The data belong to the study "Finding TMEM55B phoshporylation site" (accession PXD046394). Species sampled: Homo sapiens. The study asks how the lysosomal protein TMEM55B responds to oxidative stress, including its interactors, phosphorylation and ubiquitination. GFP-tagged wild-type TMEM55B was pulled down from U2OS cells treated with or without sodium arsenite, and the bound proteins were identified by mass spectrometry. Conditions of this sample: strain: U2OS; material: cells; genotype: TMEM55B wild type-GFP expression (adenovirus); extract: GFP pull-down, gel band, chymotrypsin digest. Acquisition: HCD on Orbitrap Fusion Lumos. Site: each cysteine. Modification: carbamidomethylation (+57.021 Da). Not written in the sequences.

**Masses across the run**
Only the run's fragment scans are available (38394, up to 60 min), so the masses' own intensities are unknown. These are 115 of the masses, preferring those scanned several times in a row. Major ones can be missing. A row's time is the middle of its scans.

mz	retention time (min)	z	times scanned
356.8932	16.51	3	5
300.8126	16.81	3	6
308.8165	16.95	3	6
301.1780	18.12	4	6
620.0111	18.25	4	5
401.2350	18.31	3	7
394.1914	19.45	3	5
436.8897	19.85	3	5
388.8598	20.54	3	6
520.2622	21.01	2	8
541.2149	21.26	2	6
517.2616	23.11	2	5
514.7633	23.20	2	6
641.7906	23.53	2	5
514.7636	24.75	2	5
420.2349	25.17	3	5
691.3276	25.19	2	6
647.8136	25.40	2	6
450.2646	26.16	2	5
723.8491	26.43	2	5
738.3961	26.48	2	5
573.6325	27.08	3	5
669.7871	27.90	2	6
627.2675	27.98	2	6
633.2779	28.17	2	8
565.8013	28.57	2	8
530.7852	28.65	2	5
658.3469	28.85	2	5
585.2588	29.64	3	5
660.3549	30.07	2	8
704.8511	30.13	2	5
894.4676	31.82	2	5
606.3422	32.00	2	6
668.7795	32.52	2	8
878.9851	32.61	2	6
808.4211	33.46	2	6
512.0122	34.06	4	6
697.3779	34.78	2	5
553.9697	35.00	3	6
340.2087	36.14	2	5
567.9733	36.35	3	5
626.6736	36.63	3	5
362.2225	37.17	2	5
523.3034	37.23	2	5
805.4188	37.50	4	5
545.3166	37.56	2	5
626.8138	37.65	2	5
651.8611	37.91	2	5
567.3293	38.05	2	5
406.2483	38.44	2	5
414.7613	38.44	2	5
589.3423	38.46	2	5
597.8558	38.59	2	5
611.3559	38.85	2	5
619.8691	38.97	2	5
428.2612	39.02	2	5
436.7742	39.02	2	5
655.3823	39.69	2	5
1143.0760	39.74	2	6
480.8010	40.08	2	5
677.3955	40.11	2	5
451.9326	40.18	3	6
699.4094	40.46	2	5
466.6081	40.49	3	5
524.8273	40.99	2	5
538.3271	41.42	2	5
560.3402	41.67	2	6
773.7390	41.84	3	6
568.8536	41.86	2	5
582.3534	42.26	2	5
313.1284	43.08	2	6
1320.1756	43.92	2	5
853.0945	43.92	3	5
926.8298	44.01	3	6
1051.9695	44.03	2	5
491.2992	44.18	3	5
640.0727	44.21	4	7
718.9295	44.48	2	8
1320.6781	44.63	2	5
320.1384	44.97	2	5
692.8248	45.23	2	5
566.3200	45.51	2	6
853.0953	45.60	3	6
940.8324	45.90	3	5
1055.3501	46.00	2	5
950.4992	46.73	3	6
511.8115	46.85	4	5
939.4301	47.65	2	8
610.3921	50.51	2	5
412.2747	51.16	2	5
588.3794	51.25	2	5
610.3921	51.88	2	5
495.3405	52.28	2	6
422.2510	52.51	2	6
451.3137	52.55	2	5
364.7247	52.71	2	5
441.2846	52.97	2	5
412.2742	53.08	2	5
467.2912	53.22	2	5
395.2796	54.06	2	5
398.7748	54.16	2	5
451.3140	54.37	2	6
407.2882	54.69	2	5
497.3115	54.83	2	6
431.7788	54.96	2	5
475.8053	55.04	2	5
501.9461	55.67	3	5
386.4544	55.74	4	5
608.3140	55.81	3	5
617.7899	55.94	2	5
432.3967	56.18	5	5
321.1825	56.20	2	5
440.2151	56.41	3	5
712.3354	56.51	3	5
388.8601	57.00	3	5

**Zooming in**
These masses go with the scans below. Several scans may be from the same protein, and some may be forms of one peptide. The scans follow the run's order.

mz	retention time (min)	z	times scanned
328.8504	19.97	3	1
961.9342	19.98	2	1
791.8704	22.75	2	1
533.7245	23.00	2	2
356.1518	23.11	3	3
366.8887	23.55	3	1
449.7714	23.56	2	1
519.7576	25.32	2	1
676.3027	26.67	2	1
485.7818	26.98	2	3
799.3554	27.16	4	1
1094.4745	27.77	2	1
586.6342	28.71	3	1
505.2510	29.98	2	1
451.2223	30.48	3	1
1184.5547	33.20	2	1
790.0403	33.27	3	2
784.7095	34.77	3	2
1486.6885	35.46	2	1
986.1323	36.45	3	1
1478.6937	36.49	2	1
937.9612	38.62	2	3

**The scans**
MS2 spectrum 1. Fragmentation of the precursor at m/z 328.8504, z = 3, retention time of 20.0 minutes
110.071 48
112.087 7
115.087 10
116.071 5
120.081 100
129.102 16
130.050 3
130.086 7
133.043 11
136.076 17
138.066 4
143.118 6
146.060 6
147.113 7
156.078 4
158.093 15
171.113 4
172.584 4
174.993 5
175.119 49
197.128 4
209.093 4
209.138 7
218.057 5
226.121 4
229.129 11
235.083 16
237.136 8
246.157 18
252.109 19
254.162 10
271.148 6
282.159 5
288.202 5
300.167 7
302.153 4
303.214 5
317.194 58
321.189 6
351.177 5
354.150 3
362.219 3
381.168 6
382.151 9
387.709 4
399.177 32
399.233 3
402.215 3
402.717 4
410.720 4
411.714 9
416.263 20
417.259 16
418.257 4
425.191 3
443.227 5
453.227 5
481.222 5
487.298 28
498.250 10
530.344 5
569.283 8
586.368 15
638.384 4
Peak labels: 110.07 Imm-H, 112.09 Imm-R-NH3, 120.08 Imm-F, 143.12 int. VA-CO, 158.09 y1-NH3, 171.11 int. VA, 175.12 y1, 209.14 int. HV-CO, 229.13 y2-NH3, 237.14 int. HV, 246.16 y2, 252.11 int. NH, 300.17 y3-NH3, 317.19 y3, 351.18 int. NHV, 362.22 y7++, 381.17 b3-H2O, 382.15 b3-NH3, 399.18 b3, 399.23 y4-NH3, 410.72 y8-NH3++, 416.26 y4, 481.22 b4-NH3, 487.30 y5, 498.25 b4, 569.28 b5, 586.37 y6
Match: FNHVAVAAR
Confidence: 99%
Source protein: Protein deacetylase HDAC6 (HDAC6, Q9UBN7)

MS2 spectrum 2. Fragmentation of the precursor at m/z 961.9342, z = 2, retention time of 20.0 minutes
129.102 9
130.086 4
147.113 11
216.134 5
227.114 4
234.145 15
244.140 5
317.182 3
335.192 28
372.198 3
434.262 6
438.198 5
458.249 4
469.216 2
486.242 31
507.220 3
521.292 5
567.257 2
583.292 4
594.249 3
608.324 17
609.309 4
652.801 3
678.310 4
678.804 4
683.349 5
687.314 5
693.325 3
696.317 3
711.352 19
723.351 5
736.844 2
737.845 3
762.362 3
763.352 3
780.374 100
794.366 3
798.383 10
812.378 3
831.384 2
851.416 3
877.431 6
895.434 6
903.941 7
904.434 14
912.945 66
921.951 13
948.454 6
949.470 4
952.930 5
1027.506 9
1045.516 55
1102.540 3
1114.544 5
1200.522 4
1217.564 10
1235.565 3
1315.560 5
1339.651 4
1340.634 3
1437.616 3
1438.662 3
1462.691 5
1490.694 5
Peak labels: 129.10 y1-H2O, 130.09 y1-NH3, 147.11 y1, 216.13 y2-H2O, 227.11 b2-NH3, 234.15 y2, 244.14 b2, 317.18 y3-H2O, 335.19 y3, 372.20 b3, 434.26 y4, 438.20 int. PPQD, 458.25 a4, 469.22 b4-NH3, 486.24 b4, 521.29 y5, 583.29 b5, 608.32 y6, 652.80 b12-H3PO4++, 696.32 b13-H3PO4++, 711.35 b6, 723.35 y7, 780.37 b7-H3PO4, 851.42 y8, 877.43 b8-H3PO4, 912.95 parent-H3PO4++, 948.45 y9, 952.93 parent-H2O++, 1027.51 y10-H2O, 1045.52 y10, 1102.54 b10-H3PO4, 1114.54 y11-H3PO4, 1200.52 b10, 1217.56 b11-H3PO4, 1339.65 y13-H3PO4, 1437.62 y13, 1490.69 b14-H3PO4
Match: SRQNPQS(ph)PPQDSSVTSK
Confidence: 99%
Source protein: Protein deacetylase HDAC6 (HDAC6, Q9UBN7)

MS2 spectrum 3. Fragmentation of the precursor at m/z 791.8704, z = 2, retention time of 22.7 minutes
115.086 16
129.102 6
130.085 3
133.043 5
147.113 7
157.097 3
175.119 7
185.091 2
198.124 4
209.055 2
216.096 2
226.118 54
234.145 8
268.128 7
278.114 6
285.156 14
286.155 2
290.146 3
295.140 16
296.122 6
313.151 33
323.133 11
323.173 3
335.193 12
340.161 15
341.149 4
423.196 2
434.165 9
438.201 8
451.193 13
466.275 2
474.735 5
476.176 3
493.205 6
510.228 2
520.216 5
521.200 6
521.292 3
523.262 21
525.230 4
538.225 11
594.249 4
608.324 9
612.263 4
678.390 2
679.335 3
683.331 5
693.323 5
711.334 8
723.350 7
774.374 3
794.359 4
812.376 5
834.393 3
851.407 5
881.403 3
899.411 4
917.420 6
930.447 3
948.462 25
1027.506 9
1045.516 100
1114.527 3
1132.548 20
Relative to scan 2, this peptide measures about 340.13 Da lighter. Recurring here: scan 2's y2, y3, y5, y6, y7, y8, y9 and y10.
Peak labels: 129.10 y1-H2O, 130.09 y1-NH3, 147.11 y1, 157.10 int. SP-CO, 185.09 int. SP, 198.12 int. PQ-CO, 209.06 b2-NH3, 216.10 int. QS, 226.12 int. PQ, 234.15 y2, 295.14 a3, 313.15 int. PQS, 323.13 b3, 323.17 int. PPQ, 335.19 y3, 340.16 int. NPQ, 423.20 a4, 434.17 b4-NH3, 438.20 int. PPQD, 451.19 b4, 474.74 y9++, 510.23 a5, 520.22 b5-H2O, 521.20 b5-NH3, 521.29 y5, 523.26 y10++, 525.23 int. PPQDS, 538.23 b5, 608.32 y6, 612.26 int. PPQDSS, 679.34 y13++, 723.35 y7, 851.41 y8, 930.45 y9-H2O, 948.46 y9, 1027.51 y10-H2O, 1045.52 y10, 1114.53 y11-H2O, 1132.55 y11
Match: (pyro)-QNPQSPPQDSSVTSK
Confidence: 99%
Source protein: Protein deacetylase HDAC6 (HDAC6, Q9UBN7)

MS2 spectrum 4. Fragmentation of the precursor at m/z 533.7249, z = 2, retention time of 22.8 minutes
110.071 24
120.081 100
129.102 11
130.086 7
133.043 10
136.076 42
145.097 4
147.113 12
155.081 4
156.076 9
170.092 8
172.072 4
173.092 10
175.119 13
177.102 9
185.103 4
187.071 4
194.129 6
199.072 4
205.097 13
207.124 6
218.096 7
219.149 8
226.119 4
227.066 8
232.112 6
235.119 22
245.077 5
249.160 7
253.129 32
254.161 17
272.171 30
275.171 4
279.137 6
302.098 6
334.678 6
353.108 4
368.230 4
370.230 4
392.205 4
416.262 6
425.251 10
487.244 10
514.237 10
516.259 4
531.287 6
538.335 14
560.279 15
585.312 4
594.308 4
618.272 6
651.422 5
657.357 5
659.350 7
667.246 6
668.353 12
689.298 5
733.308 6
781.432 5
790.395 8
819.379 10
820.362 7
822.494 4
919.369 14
Peak labels: 110.07 Imm-H, 120.08 Imm-F, 156.08 y1, 177.10 a2, 205.10 b2, 235.12 y2-H2O, 253.13 y2, 302.10 int. GED, 487.24 y4, 733.31 y6, 919.37 y8
Match: FGEDMPHPH
Confidence: 99%
Source protein: Protein deacetylase HDAC6 (HDAC6, Q9UBN7)

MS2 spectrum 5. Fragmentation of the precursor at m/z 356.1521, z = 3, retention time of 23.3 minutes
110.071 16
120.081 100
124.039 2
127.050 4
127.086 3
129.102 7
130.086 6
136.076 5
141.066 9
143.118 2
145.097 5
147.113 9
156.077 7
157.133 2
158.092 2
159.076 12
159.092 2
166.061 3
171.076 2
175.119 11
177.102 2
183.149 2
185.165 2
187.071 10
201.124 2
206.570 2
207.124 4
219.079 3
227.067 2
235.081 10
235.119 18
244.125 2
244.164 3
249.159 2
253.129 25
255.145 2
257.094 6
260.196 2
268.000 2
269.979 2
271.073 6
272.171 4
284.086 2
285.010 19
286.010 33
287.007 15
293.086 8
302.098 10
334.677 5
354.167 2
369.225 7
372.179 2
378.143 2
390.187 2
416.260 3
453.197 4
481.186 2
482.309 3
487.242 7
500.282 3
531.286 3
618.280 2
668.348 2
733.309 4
Same neutral mass as scan 4, at another charge and at about the same time. Shared peaks include that scan's y1, y2, y4 and y6.
Peak labels: 110.07 Imm-H, 120.08 Imm-F, 156.08 y1, 177.10 a2, 235.12 y2-H2O, 244.13 y4++, 253.13 y2, 284.09 int. GED-H2O, 302.10 int. GED, 372.18 y3-H2O, 390.19 y3, 481.19 int. DMPH, 487.24 y4, 618.28 y5, 733.31 y6
Match: FGEDMPHPH
Confidence: 99%
Source protein: Protein deacetylase HDAC6 (HDAC6, Q9UBN7)

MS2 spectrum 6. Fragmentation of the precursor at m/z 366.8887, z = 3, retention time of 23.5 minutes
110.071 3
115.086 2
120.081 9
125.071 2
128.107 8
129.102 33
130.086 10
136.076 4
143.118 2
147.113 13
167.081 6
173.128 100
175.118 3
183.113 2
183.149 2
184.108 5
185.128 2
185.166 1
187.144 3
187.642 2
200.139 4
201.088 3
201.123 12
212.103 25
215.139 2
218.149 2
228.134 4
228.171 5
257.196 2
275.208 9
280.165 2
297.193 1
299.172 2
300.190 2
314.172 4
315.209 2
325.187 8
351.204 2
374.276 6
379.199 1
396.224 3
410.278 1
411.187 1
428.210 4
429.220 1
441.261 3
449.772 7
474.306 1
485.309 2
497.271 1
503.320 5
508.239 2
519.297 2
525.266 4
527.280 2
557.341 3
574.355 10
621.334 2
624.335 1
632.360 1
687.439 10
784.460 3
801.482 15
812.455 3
Peak labels: 129.10 y1-H2O, 130.09 y1-NH3, 147.11 y1, 173.13 a2, 183.11 b2-H2O, 184.11 int. PN-CO, 185.13 int. LA, 187.64 y3++, 200.14 int. NL-CO, 201.09 int. AE, 201.12 b2, 212.10 int. PN, 228.13 int. NL, 228.17 int. VK, 257.20 y2-H2O, 275.21 y2, 280.17 b3-H2O, 299.17 int. NLA, 314.17 int. LAE, 325.19 int. IPN, 374.28 y3, 396.22 int. PNLA, 428.21 int. NLAE, 441.26 y8-NH3++, 449.77 y8++, 485.31 y4-H2O, 503.32 y4, 525.27 int. PNLAE, 574.36 y5, 624.34 int. PNLAEV, 687.44 y6, 784.46 y7-NH3, 801.48 y7
Match: SIPNLAEVKK
Confidence: 99%
Source protein: Protein deacetylase HDAC6 (HDAC6, Q9UBN7)

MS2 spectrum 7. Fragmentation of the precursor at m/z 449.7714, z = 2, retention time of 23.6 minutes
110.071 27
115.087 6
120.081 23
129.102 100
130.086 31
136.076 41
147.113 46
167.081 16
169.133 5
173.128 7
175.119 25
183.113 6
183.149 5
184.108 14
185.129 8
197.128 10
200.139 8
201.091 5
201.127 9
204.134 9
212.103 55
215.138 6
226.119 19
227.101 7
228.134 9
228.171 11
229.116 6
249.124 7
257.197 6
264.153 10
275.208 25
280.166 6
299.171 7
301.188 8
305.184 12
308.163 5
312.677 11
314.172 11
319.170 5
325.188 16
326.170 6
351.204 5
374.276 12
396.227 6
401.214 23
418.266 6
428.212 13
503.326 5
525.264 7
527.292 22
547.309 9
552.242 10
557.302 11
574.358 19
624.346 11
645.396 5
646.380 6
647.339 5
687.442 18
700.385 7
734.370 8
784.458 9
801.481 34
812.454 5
Compared with scan 6, the neutral mass is about 200.12 Da lighter. The peaks in common include scan 6's y1, y2, y3, y4, y5, y6 and y7.
Peak labels: 129.10 y1-H2O, 130.09 y1-NH3, 147.11 y1, 184.11 a2, 212.10 b2, 257.20 y2-H2O, 275.21 y2, 299.17 int. NLA, 308.16 b3-NH3, 314.17 int. LAE, 325.19 b3, 374.28 y3, 396.23 b4, 428.21 int. NLAE, 503.33 y4, 525.26 b5, 574.36 y5, 624.35 b6, 687.44 y6, 784.46 y7-NH3, 801.48 y7
Match: PNLAEVKK
Confidence: 99%
Source protein: Protein deacetylase HDAC6 (HDAC6, Q9UBN7)

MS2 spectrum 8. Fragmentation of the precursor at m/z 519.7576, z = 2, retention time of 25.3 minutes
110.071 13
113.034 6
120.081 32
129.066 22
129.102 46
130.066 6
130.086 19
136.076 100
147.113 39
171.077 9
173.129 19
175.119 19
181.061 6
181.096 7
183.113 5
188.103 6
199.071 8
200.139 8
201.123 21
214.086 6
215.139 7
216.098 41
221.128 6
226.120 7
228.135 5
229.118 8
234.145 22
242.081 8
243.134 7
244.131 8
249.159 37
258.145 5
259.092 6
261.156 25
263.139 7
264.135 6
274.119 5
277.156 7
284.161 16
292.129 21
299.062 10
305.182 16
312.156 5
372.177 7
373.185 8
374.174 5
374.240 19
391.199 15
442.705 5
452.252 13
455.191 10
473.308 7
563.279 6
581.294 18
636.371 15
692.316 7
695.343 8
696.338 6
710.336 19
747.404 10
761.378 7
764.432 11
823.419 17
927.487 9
Peak labels: 120.08 Imm-F, 129.10 y1-H2O, 130.09 y1-NH3, 147.11 y1, 188.10 a2, 199.07 b2-NH3, 216.10 b2, 234.15 y2, 305.18 y3, 312.16 b3-NH3, 372.18 int. LEE, 452.25 y4, 563.28 y5-H2O, 581.29 y5, 710.34 y6, 823.42 y7
Match: TNLEEFASK
Confidence: 99%
Source protein: Vacuolar-sorting protein SNF8 (SNF8, Q96H20)

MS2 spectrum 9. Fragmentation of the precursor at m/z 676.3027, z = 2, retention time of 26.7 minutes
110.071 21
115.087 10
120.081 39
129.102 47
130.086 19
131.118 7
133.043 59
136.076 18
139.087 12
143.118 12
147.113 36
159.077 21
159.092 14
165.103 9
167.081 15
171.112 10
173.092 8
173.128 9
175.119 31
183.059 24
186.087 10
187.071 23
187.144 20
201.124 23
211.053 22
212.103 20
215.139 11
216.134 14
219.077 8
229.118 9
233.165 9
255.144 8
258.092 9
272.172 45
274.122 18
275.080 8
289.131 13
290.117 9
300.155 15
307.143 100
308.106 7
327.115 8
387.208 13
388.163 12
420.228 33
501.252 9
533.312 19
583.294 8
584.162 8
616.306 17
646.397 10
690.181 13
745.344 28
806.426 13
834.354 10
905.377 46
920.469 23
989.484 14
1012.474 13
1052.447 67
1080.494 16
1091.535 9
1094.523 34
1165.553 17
Peak labels: 120.08 Imm-F, 133.04 Imm-C(cam), 159.08 a2, 175.12 y1, 187.07 b2, 255.14 y2-NH3, 272.17 y2, 300.16 b3, 616.31 y5, 745.34 y6, 905.38 y7, 1052.45 y8
Match: DAIFCENTEPR
Confidence: 99%
Source protein: Sorting nexin-14 (SNX14, Q9Y5W7)

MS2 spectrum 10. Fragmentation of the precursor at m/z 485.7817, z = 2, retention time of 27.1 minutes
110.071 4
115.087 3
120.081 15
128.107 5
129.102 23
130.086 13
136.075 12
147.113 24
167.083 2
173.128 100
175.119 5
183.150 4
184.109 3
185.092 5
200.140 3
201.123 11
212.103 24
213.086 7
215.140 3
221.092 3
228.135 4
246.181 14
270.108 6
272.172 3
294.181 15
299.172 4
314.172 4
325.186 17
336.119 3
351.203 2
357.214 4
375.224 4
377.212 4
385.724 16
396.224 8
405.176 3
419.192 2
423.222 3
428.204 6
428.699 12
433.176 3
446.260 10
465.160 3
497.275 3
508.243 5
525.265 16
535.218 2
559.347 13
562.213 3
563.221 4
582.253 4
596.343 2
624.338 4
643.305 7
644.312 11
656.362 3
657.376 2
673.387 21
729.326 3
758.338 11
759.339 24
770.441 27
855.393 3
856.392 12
Against scan 6, this peptide measures about 128.10 Da lighter. The peaks in common include scan 6's b2 and y1. Moved by the same mass: scan 6's y3 to 246.18 (y2 here), y4 to 375.22 (y3 here), y5 to 446.26 (y4 here), y6 to 559.35 (y5 here), y7 to 673.39 (y6 here).
Peak labels: 129.10 y1-H2O, 130.09 y1-NH3, 147.11 y1, 173.13 a2, 184.11 int. PN-CO, 200.14 int. NL-CO, 201.12 b2, 212.10 int. PN, 228.14 int. NL, 246.18 y2, 299.17 int. NLA, 314.17 int. LAE, 325.19 int. IPN, 357.21 y3-H2O, 375.22 y3, 377.21 y7-NH3++, 385.72 y7++, 396.22 int. PNLA, 446.26 y4, 525.27 int. PNLAE, 559.35 y5, 596.34 b6, 624.34 int. PNLAEV, 656.36 y6-NH3, 673.39 y6, 770.44 y7
Match: SIPNLAEVK
Confidence: 99%
Source protein: Protein deacetylase HDAC6 (HDAC6, Q9UBN7)
Likely co-fragmented peptide: LPDGYEFK/2 at m/z 484.74, with 294.18 y2, 423.22 y3, 643.31 y5, 758.34 y6, 855.39 y7

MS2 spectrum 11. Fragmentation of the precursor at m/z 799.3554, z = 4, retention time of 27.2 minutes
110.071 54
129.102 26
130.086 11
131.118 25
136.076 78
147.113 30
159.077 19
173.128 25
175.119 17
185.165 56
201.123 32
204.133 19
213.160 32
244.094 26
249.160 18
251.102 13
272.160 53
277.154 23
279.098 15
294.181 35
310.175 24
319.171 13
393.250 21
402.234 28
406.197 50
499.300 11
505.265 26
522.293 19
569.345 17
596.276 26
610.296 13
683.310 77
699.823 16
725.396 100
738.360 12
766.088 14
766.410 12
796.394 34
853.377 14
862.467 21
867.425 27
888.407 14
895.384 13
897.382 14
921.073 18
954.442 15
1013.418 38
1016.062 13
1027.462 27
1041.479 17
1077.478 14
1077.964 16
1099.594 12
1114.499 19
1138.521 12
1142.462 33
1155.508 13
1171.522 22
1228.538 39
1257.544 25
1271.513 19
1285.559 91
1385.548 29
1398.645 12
Peak labels: 110.07 Imm-H, 136.08 Imm-Y, 159.08 b2, 175.12 y1, 272.16 b3, 499.30 y4, 725.40 y6, 895.38 b15-H2O++, 1077.96 y17-H2O++
Match: TGLVYDQNMM(ox)NHCNLWDSHHPEVPQR
Confidence: 30%
Other contenders: TGLVYDQNM(ox)MNHCNLWDSHHPEVPQR [30%]
The fragments leave the site open.
Source protein: Protein deacetylase HDAC6 (HDAC6, Q9UBN7), if the peptide is right
Likely co-fragmented peptide: ISIGGGSCAISGGYGSR/2 at m/z 799.88, with 201.12 b2, 319.17 y3, 596.28 y6, 683.31 y7, 796.39 y8, 1027.46 y10, 1114.50 y11, 1171.52 y12, 1228.54 y13, 1285.56 y14, 1398.65 y15

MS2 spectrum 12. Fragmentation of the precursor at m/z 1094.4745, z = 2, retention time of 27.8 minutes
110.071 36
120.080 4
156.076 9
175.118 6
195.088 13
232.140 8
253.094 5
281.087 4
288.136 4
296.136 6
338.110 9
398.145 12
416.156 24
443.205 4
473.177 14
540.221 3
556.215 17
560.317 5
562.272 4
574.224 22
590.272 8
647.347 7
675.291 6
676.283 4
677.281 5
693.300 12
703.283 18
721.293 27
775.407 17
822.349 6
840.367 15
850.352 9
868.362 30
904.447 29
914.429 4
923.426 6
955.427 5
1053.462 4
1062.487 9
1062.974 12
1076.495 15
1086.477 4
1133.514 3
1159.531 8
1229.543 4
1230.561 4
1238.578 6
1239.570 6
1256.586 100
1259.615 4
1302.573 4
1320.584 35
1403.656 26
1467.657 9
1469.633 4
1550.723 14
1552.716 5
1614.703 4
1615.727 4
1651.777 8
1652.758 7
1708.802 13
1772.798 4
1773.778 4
Peak labels: 110.07 Imm-H, 120.08 Imm-F, 175.12 y1, 195.09 int. HG, 232.14 y2, 253.09 int. DH, 296.14 int. HGT, 398.15 b3-H2O, 416.16 b3, 443.21 int. HGTF, 473.18 b4, 556.22 b5-H2O, 560.32 y5, 574.22 b5, 647.35 y6, 693.30 a6, 703.28 b6-H2O, 721.29 b6, 775.41 y8, 840.37 a7, 850.35 b7-H2O, 868.36 b7, 904.45 y9, 923.43 y18-CH4SO++, 955.43 y18++, 1076.50 y11, 1159.53 y12-CH4SO, 1256.59 y13-CH4SO, 1302.57 y13-H2O, 1320.58 y13, 1403.66 y14-CH4SO, 1467.66 y14, 1550.72 y15-CH4SO, 1651.78 y16-CH4SO, 1708.80 y17-CH4SO, 1772.80 y17
Match: YDHGTFFPM(ox)GDEGASSQIGR
Confidence: 99%
Source protein: Protein deacetylase HDAC6 (HDAC6, Q9UBN7)

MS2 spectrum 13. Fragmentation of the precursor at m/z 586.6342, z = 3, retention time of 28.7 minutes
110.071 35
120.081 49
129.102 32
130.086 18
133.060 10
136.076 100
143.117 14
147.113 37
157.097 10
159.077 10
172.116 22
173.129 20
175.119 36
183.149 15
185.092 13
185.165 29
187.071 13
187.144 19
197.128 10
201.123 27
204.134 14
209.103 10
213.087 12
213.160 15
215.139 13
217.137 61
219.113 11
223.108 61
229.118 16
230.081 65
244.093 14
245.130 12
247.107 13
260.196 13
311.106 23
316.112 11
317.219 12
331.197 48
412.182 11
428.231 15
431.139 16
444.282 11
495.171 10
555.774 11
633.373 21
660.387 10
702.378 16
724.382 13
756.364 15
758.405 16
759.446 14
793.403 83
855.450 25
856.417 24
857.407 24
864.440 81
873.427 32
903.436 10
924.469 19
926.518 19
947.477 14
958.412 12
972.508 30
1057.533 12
Peak labels: 110.07 Imm-H, 120.08 Imm-F, 129.10 y1-H2O, 130.09 y1-NH3, 147.11 y1, 157.10 y3-H2O++, 187.14 a2, 197.13 b2-H2O, 215.14 b2, 331.20 y3, 412.18 int. PDAQ, 428.23 y8++, 444.28 y4, 756.36 b7, 758.41 y7, 855.45 y8, 903.44 b8
Match: LTEFHGAFPDAQLPSK
Confidence: 90%
Source protein: Sorting nexin-14 (SNX14, Q9Y5W7)

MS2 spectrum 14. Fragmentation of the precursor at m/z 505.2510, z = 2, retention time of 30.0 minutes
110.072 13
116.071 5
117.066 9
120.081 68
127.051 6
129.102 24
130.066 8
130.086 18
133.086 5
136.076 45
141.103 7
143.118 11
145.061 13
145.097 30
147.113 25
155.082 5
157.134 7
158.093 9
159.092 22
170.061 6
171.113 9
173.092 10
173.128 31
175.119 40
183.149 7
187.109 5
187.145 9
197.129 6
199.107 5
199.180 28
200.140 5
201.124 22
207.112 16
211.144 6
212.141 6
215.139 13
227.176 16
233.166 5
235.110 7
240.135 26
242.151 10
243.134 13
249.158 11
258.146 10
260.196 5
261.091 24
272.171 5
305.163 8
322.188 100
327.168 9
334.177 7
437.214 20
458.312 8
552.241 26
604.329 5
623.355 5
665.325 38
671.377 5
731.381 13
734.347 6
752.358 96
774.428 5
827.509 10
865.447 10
Peak labels: 117.07 a2, 120.08 Imm-F, 127.05 b2-H2O, 145.06 b2, 158.09 y1-NH3, 173.13 int. SL-CO, 175.12 y1, 201.12 int. SL, 240.14 b3-H2O, 258.15 b3, 305.16 y2-NH3, 322.19 y2, 327.17 b4-H2O, 437.21 y3, 552.24 y4, 665.33 y5, 734.35 y6-H2O, 752.36 y6, 865.45 y7
Match: GSLSLDDFR
Confidence: 99%
Source protein: Sorting nexin-14 (SNX14, Q9Y5W7)

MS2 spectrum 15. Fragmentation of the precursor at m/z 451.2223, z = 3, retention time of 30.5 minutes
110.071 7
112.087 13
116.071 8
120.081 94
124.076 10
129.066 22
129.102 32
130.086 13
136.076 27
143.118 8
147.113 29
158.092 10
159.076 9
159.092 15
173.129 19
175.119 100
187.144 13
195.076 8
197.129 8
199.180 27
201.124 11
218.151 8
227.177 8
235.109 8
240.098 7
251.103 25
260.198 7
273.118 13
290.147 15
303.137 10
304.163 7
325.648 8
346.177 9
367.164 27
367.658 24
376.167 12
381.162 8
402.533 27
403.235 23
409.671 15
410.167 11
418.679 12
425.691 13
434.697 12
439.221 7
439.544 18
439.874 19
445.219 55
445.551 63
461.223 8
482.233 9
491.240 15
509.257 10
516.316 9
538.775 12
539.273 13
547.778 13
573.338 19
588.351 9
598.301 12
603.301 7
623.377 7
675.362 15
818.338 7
Peak labels: 112.09 Imm-R-NH3, 158.09 y1-NH3, 175.12 y1, 240.10 b2-H2O, 273.12 y2-NH3, 290.15 y2, 403.24 y3, 425.69 y7-H2O++, 434.70 y7++, 445.22 parent-H2O+++, 445.55 parent-NH3+++, 482.23 y8-H2O++, 491.24 y8++, 516.32 y4, 538.78 y9-H2O++, 539.27 y9-NH3++, 547.78 y9++, 573.34 y5, 603.30 y10-NH3++, 818.34 b7-H2O
Match: EQLIQEGLLDR with a calcium ion in place of two protons (+37.947 Da) (unlocalised)
Confidence: 90%
Source protein: Protein deacetylase HDAC6 (HDAC6, Q9UBN7)

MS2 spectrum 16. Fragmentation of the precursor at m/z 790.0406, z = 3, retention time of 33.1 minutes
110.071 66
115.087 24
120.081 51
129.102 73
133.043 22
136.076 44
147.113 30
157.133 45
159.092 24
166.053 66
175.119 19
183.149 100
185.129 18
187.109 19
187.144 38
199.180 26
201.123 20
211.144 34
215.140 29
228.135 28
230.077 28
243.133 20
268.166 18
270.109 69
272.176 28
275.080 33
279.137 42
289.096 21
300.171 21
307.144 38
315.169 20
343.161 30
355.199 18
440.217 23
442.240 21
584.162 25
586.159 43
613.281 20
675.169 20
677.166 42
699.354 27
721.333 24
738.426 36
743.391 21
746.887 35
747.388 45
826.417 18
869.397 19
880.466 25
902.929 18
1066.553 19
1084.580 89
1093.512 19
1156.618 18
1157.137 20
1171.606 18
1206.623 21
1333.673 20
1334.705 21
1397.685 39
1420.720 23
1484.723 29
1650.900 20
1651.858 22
Peak labels: 110.07 Imm-H, 133.04 Imm-C(cam), 136.08 Imm-Y, 166.05 y1, 215.14 y2-CH4SO, 228.14 int. LGG, 268.17 int. PLG, 270.11 b3, 275.08 int. GGC, 279.14 y2, 315.17 int. QVS, 440.22 b5, 613.28 int. PLGGCQ, 699.35 y12++, 880.47 y7, 1093.51 b21-NH3++, 1171.61 y10, 1397.69 y12, 1420.72 y13-CH4SO, 1484.72 y13
Match: GDPLGGCQVSPEGYAHLTHLLM(ox)
Confidence: 90%
Source protein: Protein deacetylase HDAC6 (HDAC6, Q9UBN7)

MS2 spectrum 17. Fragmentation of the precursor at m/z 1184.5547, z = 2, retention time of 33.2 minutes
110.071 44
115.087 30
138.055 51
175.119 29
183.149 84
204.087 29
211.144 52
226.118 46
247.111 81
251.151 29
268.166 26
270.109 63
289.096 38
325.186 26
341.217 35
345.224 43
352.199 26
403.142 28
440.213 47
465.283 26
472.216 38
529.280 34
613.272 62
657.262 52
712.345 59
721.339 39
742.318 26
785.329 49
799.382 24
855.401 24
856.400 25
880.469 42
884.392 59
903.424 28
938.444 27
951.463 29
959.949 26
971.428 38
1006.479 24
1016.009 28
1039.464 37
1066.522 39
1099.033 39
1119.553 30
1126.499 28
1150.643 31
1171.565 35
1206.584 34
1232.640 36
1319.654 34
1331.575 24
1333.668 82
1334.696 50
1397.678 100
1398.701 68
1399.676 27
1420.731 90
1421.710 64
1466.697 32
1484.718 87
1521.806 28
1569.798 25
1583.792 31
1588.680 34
Same neutral mass as scan 16, in a different charge state and at about the same time. Recurring here: scan 16's b3, b5, y7, y12 and y13.
Peak labels: 110.07 Imm-H, 268.17 int. PLG, 270.11 b3, 325.19 int. PLGG, 352.20 int. HLT, 403.14 int. GGCQ, 440.21 b5, 465.28 y4-CH4SO, 529.28 y4, 613.27 int. PLGGCQ, 657.26 b7, 785.33 b8, 856.40 a9, 880.47 y7, 884.39 b9, 971.43 b10, 1397.68 y12, 1466.70 y13-H2O, 1484.72 y13, 1583.79 y14
Match: GDPLGGCQVSPEGYAHLTHLLM(ox)
Confidence: 70%
Other contenders: GDPLGGCQVSPEGYAHLTH(ox)LLM [15%]
The fragments leave the site open.
Source protein: Protein deacetylase HDAC6 (HDAC6, Q9UBN7)

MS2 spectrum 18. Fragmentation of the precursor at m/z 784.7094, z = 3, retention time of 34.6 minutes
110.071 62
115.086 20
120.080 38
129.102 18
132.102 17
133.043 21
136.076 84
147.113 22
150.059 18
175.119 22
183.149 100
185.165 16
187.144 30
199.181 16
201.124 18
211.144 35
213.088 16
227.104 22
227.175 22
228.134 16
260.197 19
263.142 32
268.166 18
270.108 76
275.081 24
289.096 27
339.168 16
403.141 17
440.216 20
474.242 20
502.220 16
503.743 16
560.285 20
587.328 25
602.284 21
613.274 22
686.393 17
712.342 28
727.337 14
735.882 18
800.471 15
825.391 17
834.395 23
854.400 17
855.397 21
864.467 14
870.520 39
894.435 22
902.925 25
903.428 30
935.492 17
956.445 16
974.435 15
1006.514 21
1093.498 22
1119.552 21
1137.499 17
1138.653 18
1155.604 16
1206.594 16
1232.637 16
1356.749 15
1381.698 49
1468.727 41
Compared with scan 16, the neutral mass is about 15.99 Da lighter. The peaks in common include scan 16's b3 and b5. Moved by the same mass: that scan's y1 to 150.06, y2 to 263.14, y7 to 864.47, y10 to 1155.60, y12 to 1381.70.
Peak labels: 110.07 Imm-H, 133.04 Imm-C(cam), 136.08 Imm-Y, 150.06 y1, 228.13 int. LGG, 263.14 y2, 268.17 int. PLG, 270.11 b3, 275.08 int. GGC, 403.14 int. GGCQ, 440.22 b5, 613.27 int. PLGGCQ, 864.47 y7, 1155.60 y10, 1381.70 y12, 1468.73 y13
Match: GDPLGGCQVSPEGYAHLTHLLM
Confidence: 90%
Source protein: Protein deacetylase HDAC6 (HDAC6, Q9UBN7)

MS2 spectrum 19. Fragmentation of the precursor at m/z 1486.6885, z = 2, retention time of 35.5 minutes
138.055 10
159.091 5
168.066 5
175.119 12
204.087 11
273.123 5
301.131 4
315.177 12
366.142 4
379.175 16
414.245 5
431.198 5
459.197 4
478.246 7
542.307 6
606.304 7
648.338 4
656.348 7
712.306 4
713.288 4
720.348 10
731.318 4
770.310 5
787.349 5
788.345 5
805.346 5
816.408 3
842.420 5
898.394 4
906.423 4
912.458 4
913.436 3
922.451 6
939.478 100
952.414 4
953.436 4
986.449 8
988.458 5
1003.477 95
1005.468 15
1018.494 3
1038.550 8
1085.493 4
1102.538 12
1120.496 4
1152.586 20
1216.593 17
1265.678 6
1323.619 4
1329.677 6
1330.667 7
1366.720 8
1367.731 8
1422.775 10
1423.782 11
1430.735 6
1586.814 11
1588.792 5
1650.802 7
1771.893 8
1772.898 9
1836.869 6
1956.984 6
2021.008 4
Peak labels: 159.09 Imm-W, 175.12 y1, 273.12 b3, 315.18 y3-CH4SO, 379.18 y3, 414.25 y4-CH4SO, 459.20 b4, 478.25 y4, 542.31 y5-CH4SO, 606.30 y5, 656.35 y6-CH4SO, 720.35 y6, 787.35 b8-H2O, 805.35 b8, 906.42 y7, 939.48 y8-CH4SO, 952.41 b9, 986.45 y8-NH3, 1003.48 y8, 1038.55 y9-CH4SO, 1102.54 y9, 1152.59 y10-CH4SO, 1216.59 y10, 1265.68 y11-CH4SO, 1329.68 y11, 1366.72 y12-CH4SO, 1367.73 y12-CH4SO M+1, 1430.74 y12, 1586.81 y14-CH4SO, 1650.80 y14, 1771.89 y16-CH4SO, 1772.90 y16-CH4SO M+1
Match: ASNWSTTGFGQGQGYTINVPWNQVGM(ox)R
Confidence: 99%
Source protein: Protein deacetylase HDAC6 (HDAC6, Q9UBN7)

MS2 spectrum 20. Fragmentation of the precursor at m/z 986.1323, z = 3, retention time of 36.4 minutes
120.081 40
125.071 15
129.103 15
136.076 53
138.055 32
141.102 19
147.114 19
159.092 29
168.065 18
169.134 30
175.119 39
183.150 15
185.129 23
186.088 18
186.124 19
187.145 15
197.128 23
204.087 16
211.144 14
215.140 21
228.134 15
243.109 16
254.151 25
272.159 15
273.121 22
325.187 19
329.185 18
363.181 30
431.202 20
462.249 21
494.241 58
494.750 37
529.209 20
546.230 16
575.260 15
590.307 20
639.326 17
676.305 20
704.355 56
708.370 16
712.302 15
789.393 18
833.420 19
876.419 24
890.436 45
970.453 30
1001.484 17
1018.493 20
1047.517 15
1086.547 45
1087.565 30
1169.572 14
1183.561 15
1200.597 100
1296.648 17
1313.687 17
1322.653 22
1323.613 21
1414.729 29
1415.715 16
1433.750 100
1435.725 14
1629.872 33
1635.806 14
Against scan 19, this peptide measures about 15.99 Da lighter. Recurring here: scan 19's b3 and y1. Shifted by that mass: scan 19's y3 to 363.18, y4 to 462.25, y5 to 590.31, y6 to 704.36, y7 to 890.44.
Peak labels: 120.08 Imm-F, 136.08 Imm-Y, 159.09 Imm-W, 169.13 int. VP-CO, 175.12 y1, 186.09 int. GQ, 187.15 int. TI-CO, 197.13 int. VP, 215.14 int. TI, 228.13 int. IN, 243.11 int. NQ, 273.12 b3, 329.19 int. TIN, 363.18 y3, 462.25 y4, 494.24 y8++, 529.21 b5-NH3, 546.23 b5, 590.31 y5, 704.36 y6, 789.39 y13++, 890.44 y7, 970.45 y8-NH3, 1086.55 y9, 1183.56 y10-NH3, 1200.60 y10, 1296.65 y11-NH3, 1313.69 y11, 1414.73 y12
Match: ASNWSTTGFGQGQGYTINVPWNQVGMR
Confidence: 99%
Source protein: Protein deacetylase HDAC6 (HDAC6, Q9UBN7)

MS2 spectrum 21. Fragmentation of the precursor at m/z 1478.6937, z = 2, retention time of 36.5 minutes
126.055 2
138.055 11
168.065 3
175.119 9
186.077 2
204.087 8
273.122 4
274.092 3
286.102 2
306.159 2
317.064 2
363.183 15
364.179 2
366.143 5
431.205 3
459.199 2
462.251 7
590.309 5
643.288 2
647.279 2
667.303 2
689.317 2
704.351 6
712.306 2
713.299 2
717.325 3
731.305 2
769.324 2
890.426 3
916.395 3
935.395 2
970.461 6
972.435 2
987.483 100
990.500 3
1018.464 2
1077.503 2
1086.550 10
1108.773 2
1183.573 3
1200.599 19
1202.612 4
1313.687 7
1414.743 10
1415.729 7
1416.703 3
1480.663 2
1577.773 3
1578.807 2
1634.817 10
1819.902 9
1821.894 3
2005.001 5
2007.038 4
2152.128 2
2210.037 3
Same neutral mass as scan 20, in a different charge state and at about the same time. Recurring here: that scan's y4, y5, y6, y7, y9, y10, y11 and y12.
Peak labels: 175.12 y1, 273.12 b3, 306.16 y2, 363.18 y3, 431.21 a4, 459.20 b4, 462.25 y4, 590.31 y5, 647.28 b6, 704.35 y6, 731.31 b7-NH3, 890.43 y7, 935.40 b9-NH3, 970.46 y8-NH3, 987.48 y8, 1086.55 y9, 1183.57 y10-NH3, 1200.60 y10, 1313.69 y11, 1414.74 y12, 1577.77 y13, 1634.82 y14, 1819.90 y16, 2005.00 y18
Match: ASNWSTTGFGQGQGYTINVPWNQVGMR
Confidence: 99%
Source protein: Protein deacetylase HDAC6 (HDAC6, Q9UBN7)

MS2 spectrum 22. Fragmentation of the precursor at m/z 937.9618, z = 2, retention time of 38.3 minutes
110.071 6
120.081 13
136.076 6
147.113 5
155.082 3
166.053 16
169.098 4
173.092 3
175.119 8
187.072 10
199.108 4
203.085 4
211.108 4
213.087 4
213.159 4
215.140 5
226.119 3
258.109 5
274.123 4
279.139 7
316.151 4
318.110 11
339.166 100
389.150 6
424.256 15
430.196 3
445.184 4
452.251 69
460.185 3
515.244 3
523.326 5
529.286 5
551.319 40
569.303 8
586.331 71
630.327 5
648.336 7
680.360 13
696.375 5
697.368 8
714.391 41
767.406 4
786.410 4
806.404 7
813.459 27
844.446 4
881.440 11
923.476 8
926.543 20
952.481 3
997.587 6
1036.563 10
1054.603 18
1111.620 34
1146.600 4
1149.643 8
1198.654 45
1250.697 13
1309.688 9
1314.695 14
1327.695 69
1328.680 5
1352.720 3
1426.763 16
Peak labels: 110.07 Imm-H, 120.08 Imm-F, 166.05 y1, 187.07 b2, 215.14 y2-CH4SO, 279.14 y2, 318.11 b3, 389.15 b4, 460.19 b5, 529.29 y4, 630.33 y5, 1146.60 y10, 1250.70 y12-CH4SO, 1314.70 y12
Match: GEMAATPAGFAQLTHLLM(ox)
Confidence: 55%
Source protein: Protein deacetylase HDAC6 (HDAC6, Q9UBN7), if the peptide is right

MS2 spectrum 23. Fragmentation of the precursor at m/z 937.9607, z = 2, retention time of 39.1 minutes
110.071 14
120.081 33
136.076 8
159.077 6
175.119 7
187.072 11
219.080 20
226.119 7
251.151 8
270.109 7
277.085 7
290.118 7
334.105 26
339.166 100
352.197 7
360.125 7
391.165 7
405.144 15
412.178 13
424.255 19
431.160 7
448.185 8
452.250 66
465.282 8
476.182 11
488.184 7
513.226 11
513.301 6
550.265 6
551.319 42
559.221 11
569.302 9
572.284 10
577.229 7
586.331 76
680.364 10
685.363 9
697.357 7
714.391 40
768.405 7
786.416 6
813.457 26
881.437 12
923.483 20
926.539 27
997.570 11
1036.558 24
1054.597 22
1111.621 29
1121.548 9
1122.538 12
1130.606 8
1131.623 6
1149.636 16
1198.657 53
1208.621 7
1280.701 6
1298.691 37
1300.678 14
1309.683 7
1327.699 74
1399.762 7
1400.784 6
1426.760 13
Peak labels: 110.07 Imm-H, 120.08 Imm-F, 159.08 a2, 187.07 b2, 270.11 b3-CH4SO, 334.11 b3, 405.14 b4, 448.19 a5, 476.18 b5, 559.22 b6-H2O, 577.23 b6, 1130.61 y10, 1298.69 y12
Match: GEM(ox)AATPAGFAQLTHLLM
Confidence: 80%
Source protein: Protein deacetylase HDAC6 (HDAC6, Q9UBN7), if the peptide is right

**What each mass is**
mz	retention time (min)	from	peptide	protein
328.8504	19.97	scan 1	FNHVAVAAR	HDAC6
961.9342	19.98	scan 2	SRQNPQS(ph)PPQDSSVTSK	HDAC6
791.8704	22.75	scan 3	(pyro)-QNPQSPPQDSSVTSK	HDAC6
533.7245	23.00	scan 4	FGEDMPHPH	HDAC6
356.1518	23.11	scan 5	FGEDMPHPH	HDAC6
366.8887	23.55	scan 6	SIPNLAEVKK	HDAC6
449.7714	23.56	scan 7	PNLAEVKK	HDAC6
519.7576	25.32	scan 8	TNLEEFASK	SNF8
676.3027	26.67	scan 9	DAIFCENTEPR	SNX14
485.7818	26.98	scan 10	SIPNLAEVK	HDAC6
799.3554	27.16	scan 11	TGLVYDQNMM(ox)NHCNLWDSHHPEVPQR (only a guess)	HDAC6, if the peptide is right
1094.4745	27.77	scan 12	YDHGTFFPM(ox)GDEGASSQIGR	HDAC6
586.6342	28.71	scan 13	LTEFHGAFPDAQLPSK	SNX14
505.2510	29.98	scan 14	GSLSLDDFR	SNX14
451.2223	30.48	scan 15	EQLIQEGLLDR and a calcium ion in place of two protons (+37.947 Da), position not fixed by the fragments	HDAC6
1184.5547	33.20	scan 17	GDPLGGCQVSPEGYAHLTHLLM(ox) (site uncertain)	HDAC6
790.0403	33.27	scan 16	GDPLGGCQVSPEGYAHLTHLLM(ox)	HDAC6
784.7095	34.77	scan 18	GDPLGGCQVSPEGYAHLTHLLM	HDAC6
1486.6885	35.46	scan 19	ASNWSTTGFGQGQGYTINVPWNQVGM(ox)R	HDAC6
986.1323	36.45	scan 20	ASNWSTTGFGQGQGYTINVPWNQVGMR	HDAC6
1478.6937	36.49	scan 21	ASNWSTTGFGQGQGYTINVPWNQVGMR	HDAC6
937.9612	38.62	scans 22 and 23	GEM(ox)AATPAGFAQLTHLLM (uncertain)	HDAC6, if the peptide is right

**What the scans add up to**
- Scans 1, 2, 3, 4, 5, 6, 7, 10, 12, 15, 16, 17, 18, 19, 20 and 21: 11 peptides of Protein deacetylase HDAC6 (HDAC6, Q9UBN7). These scans cover residues 16-32, 43-52, 117-127, 228-236, 289-315, 674-693, 746-767 and 1207-1215 of its 1215 residues. Scans 11, 22 and 23 may belong here too.
- Scans 9, 13 and 14: 3 peptides of Sorting nexin-14 (SNX14, Q9Y5W7). These scans cover residues 484-492, 627-642 and 853-863 of its 946 residues.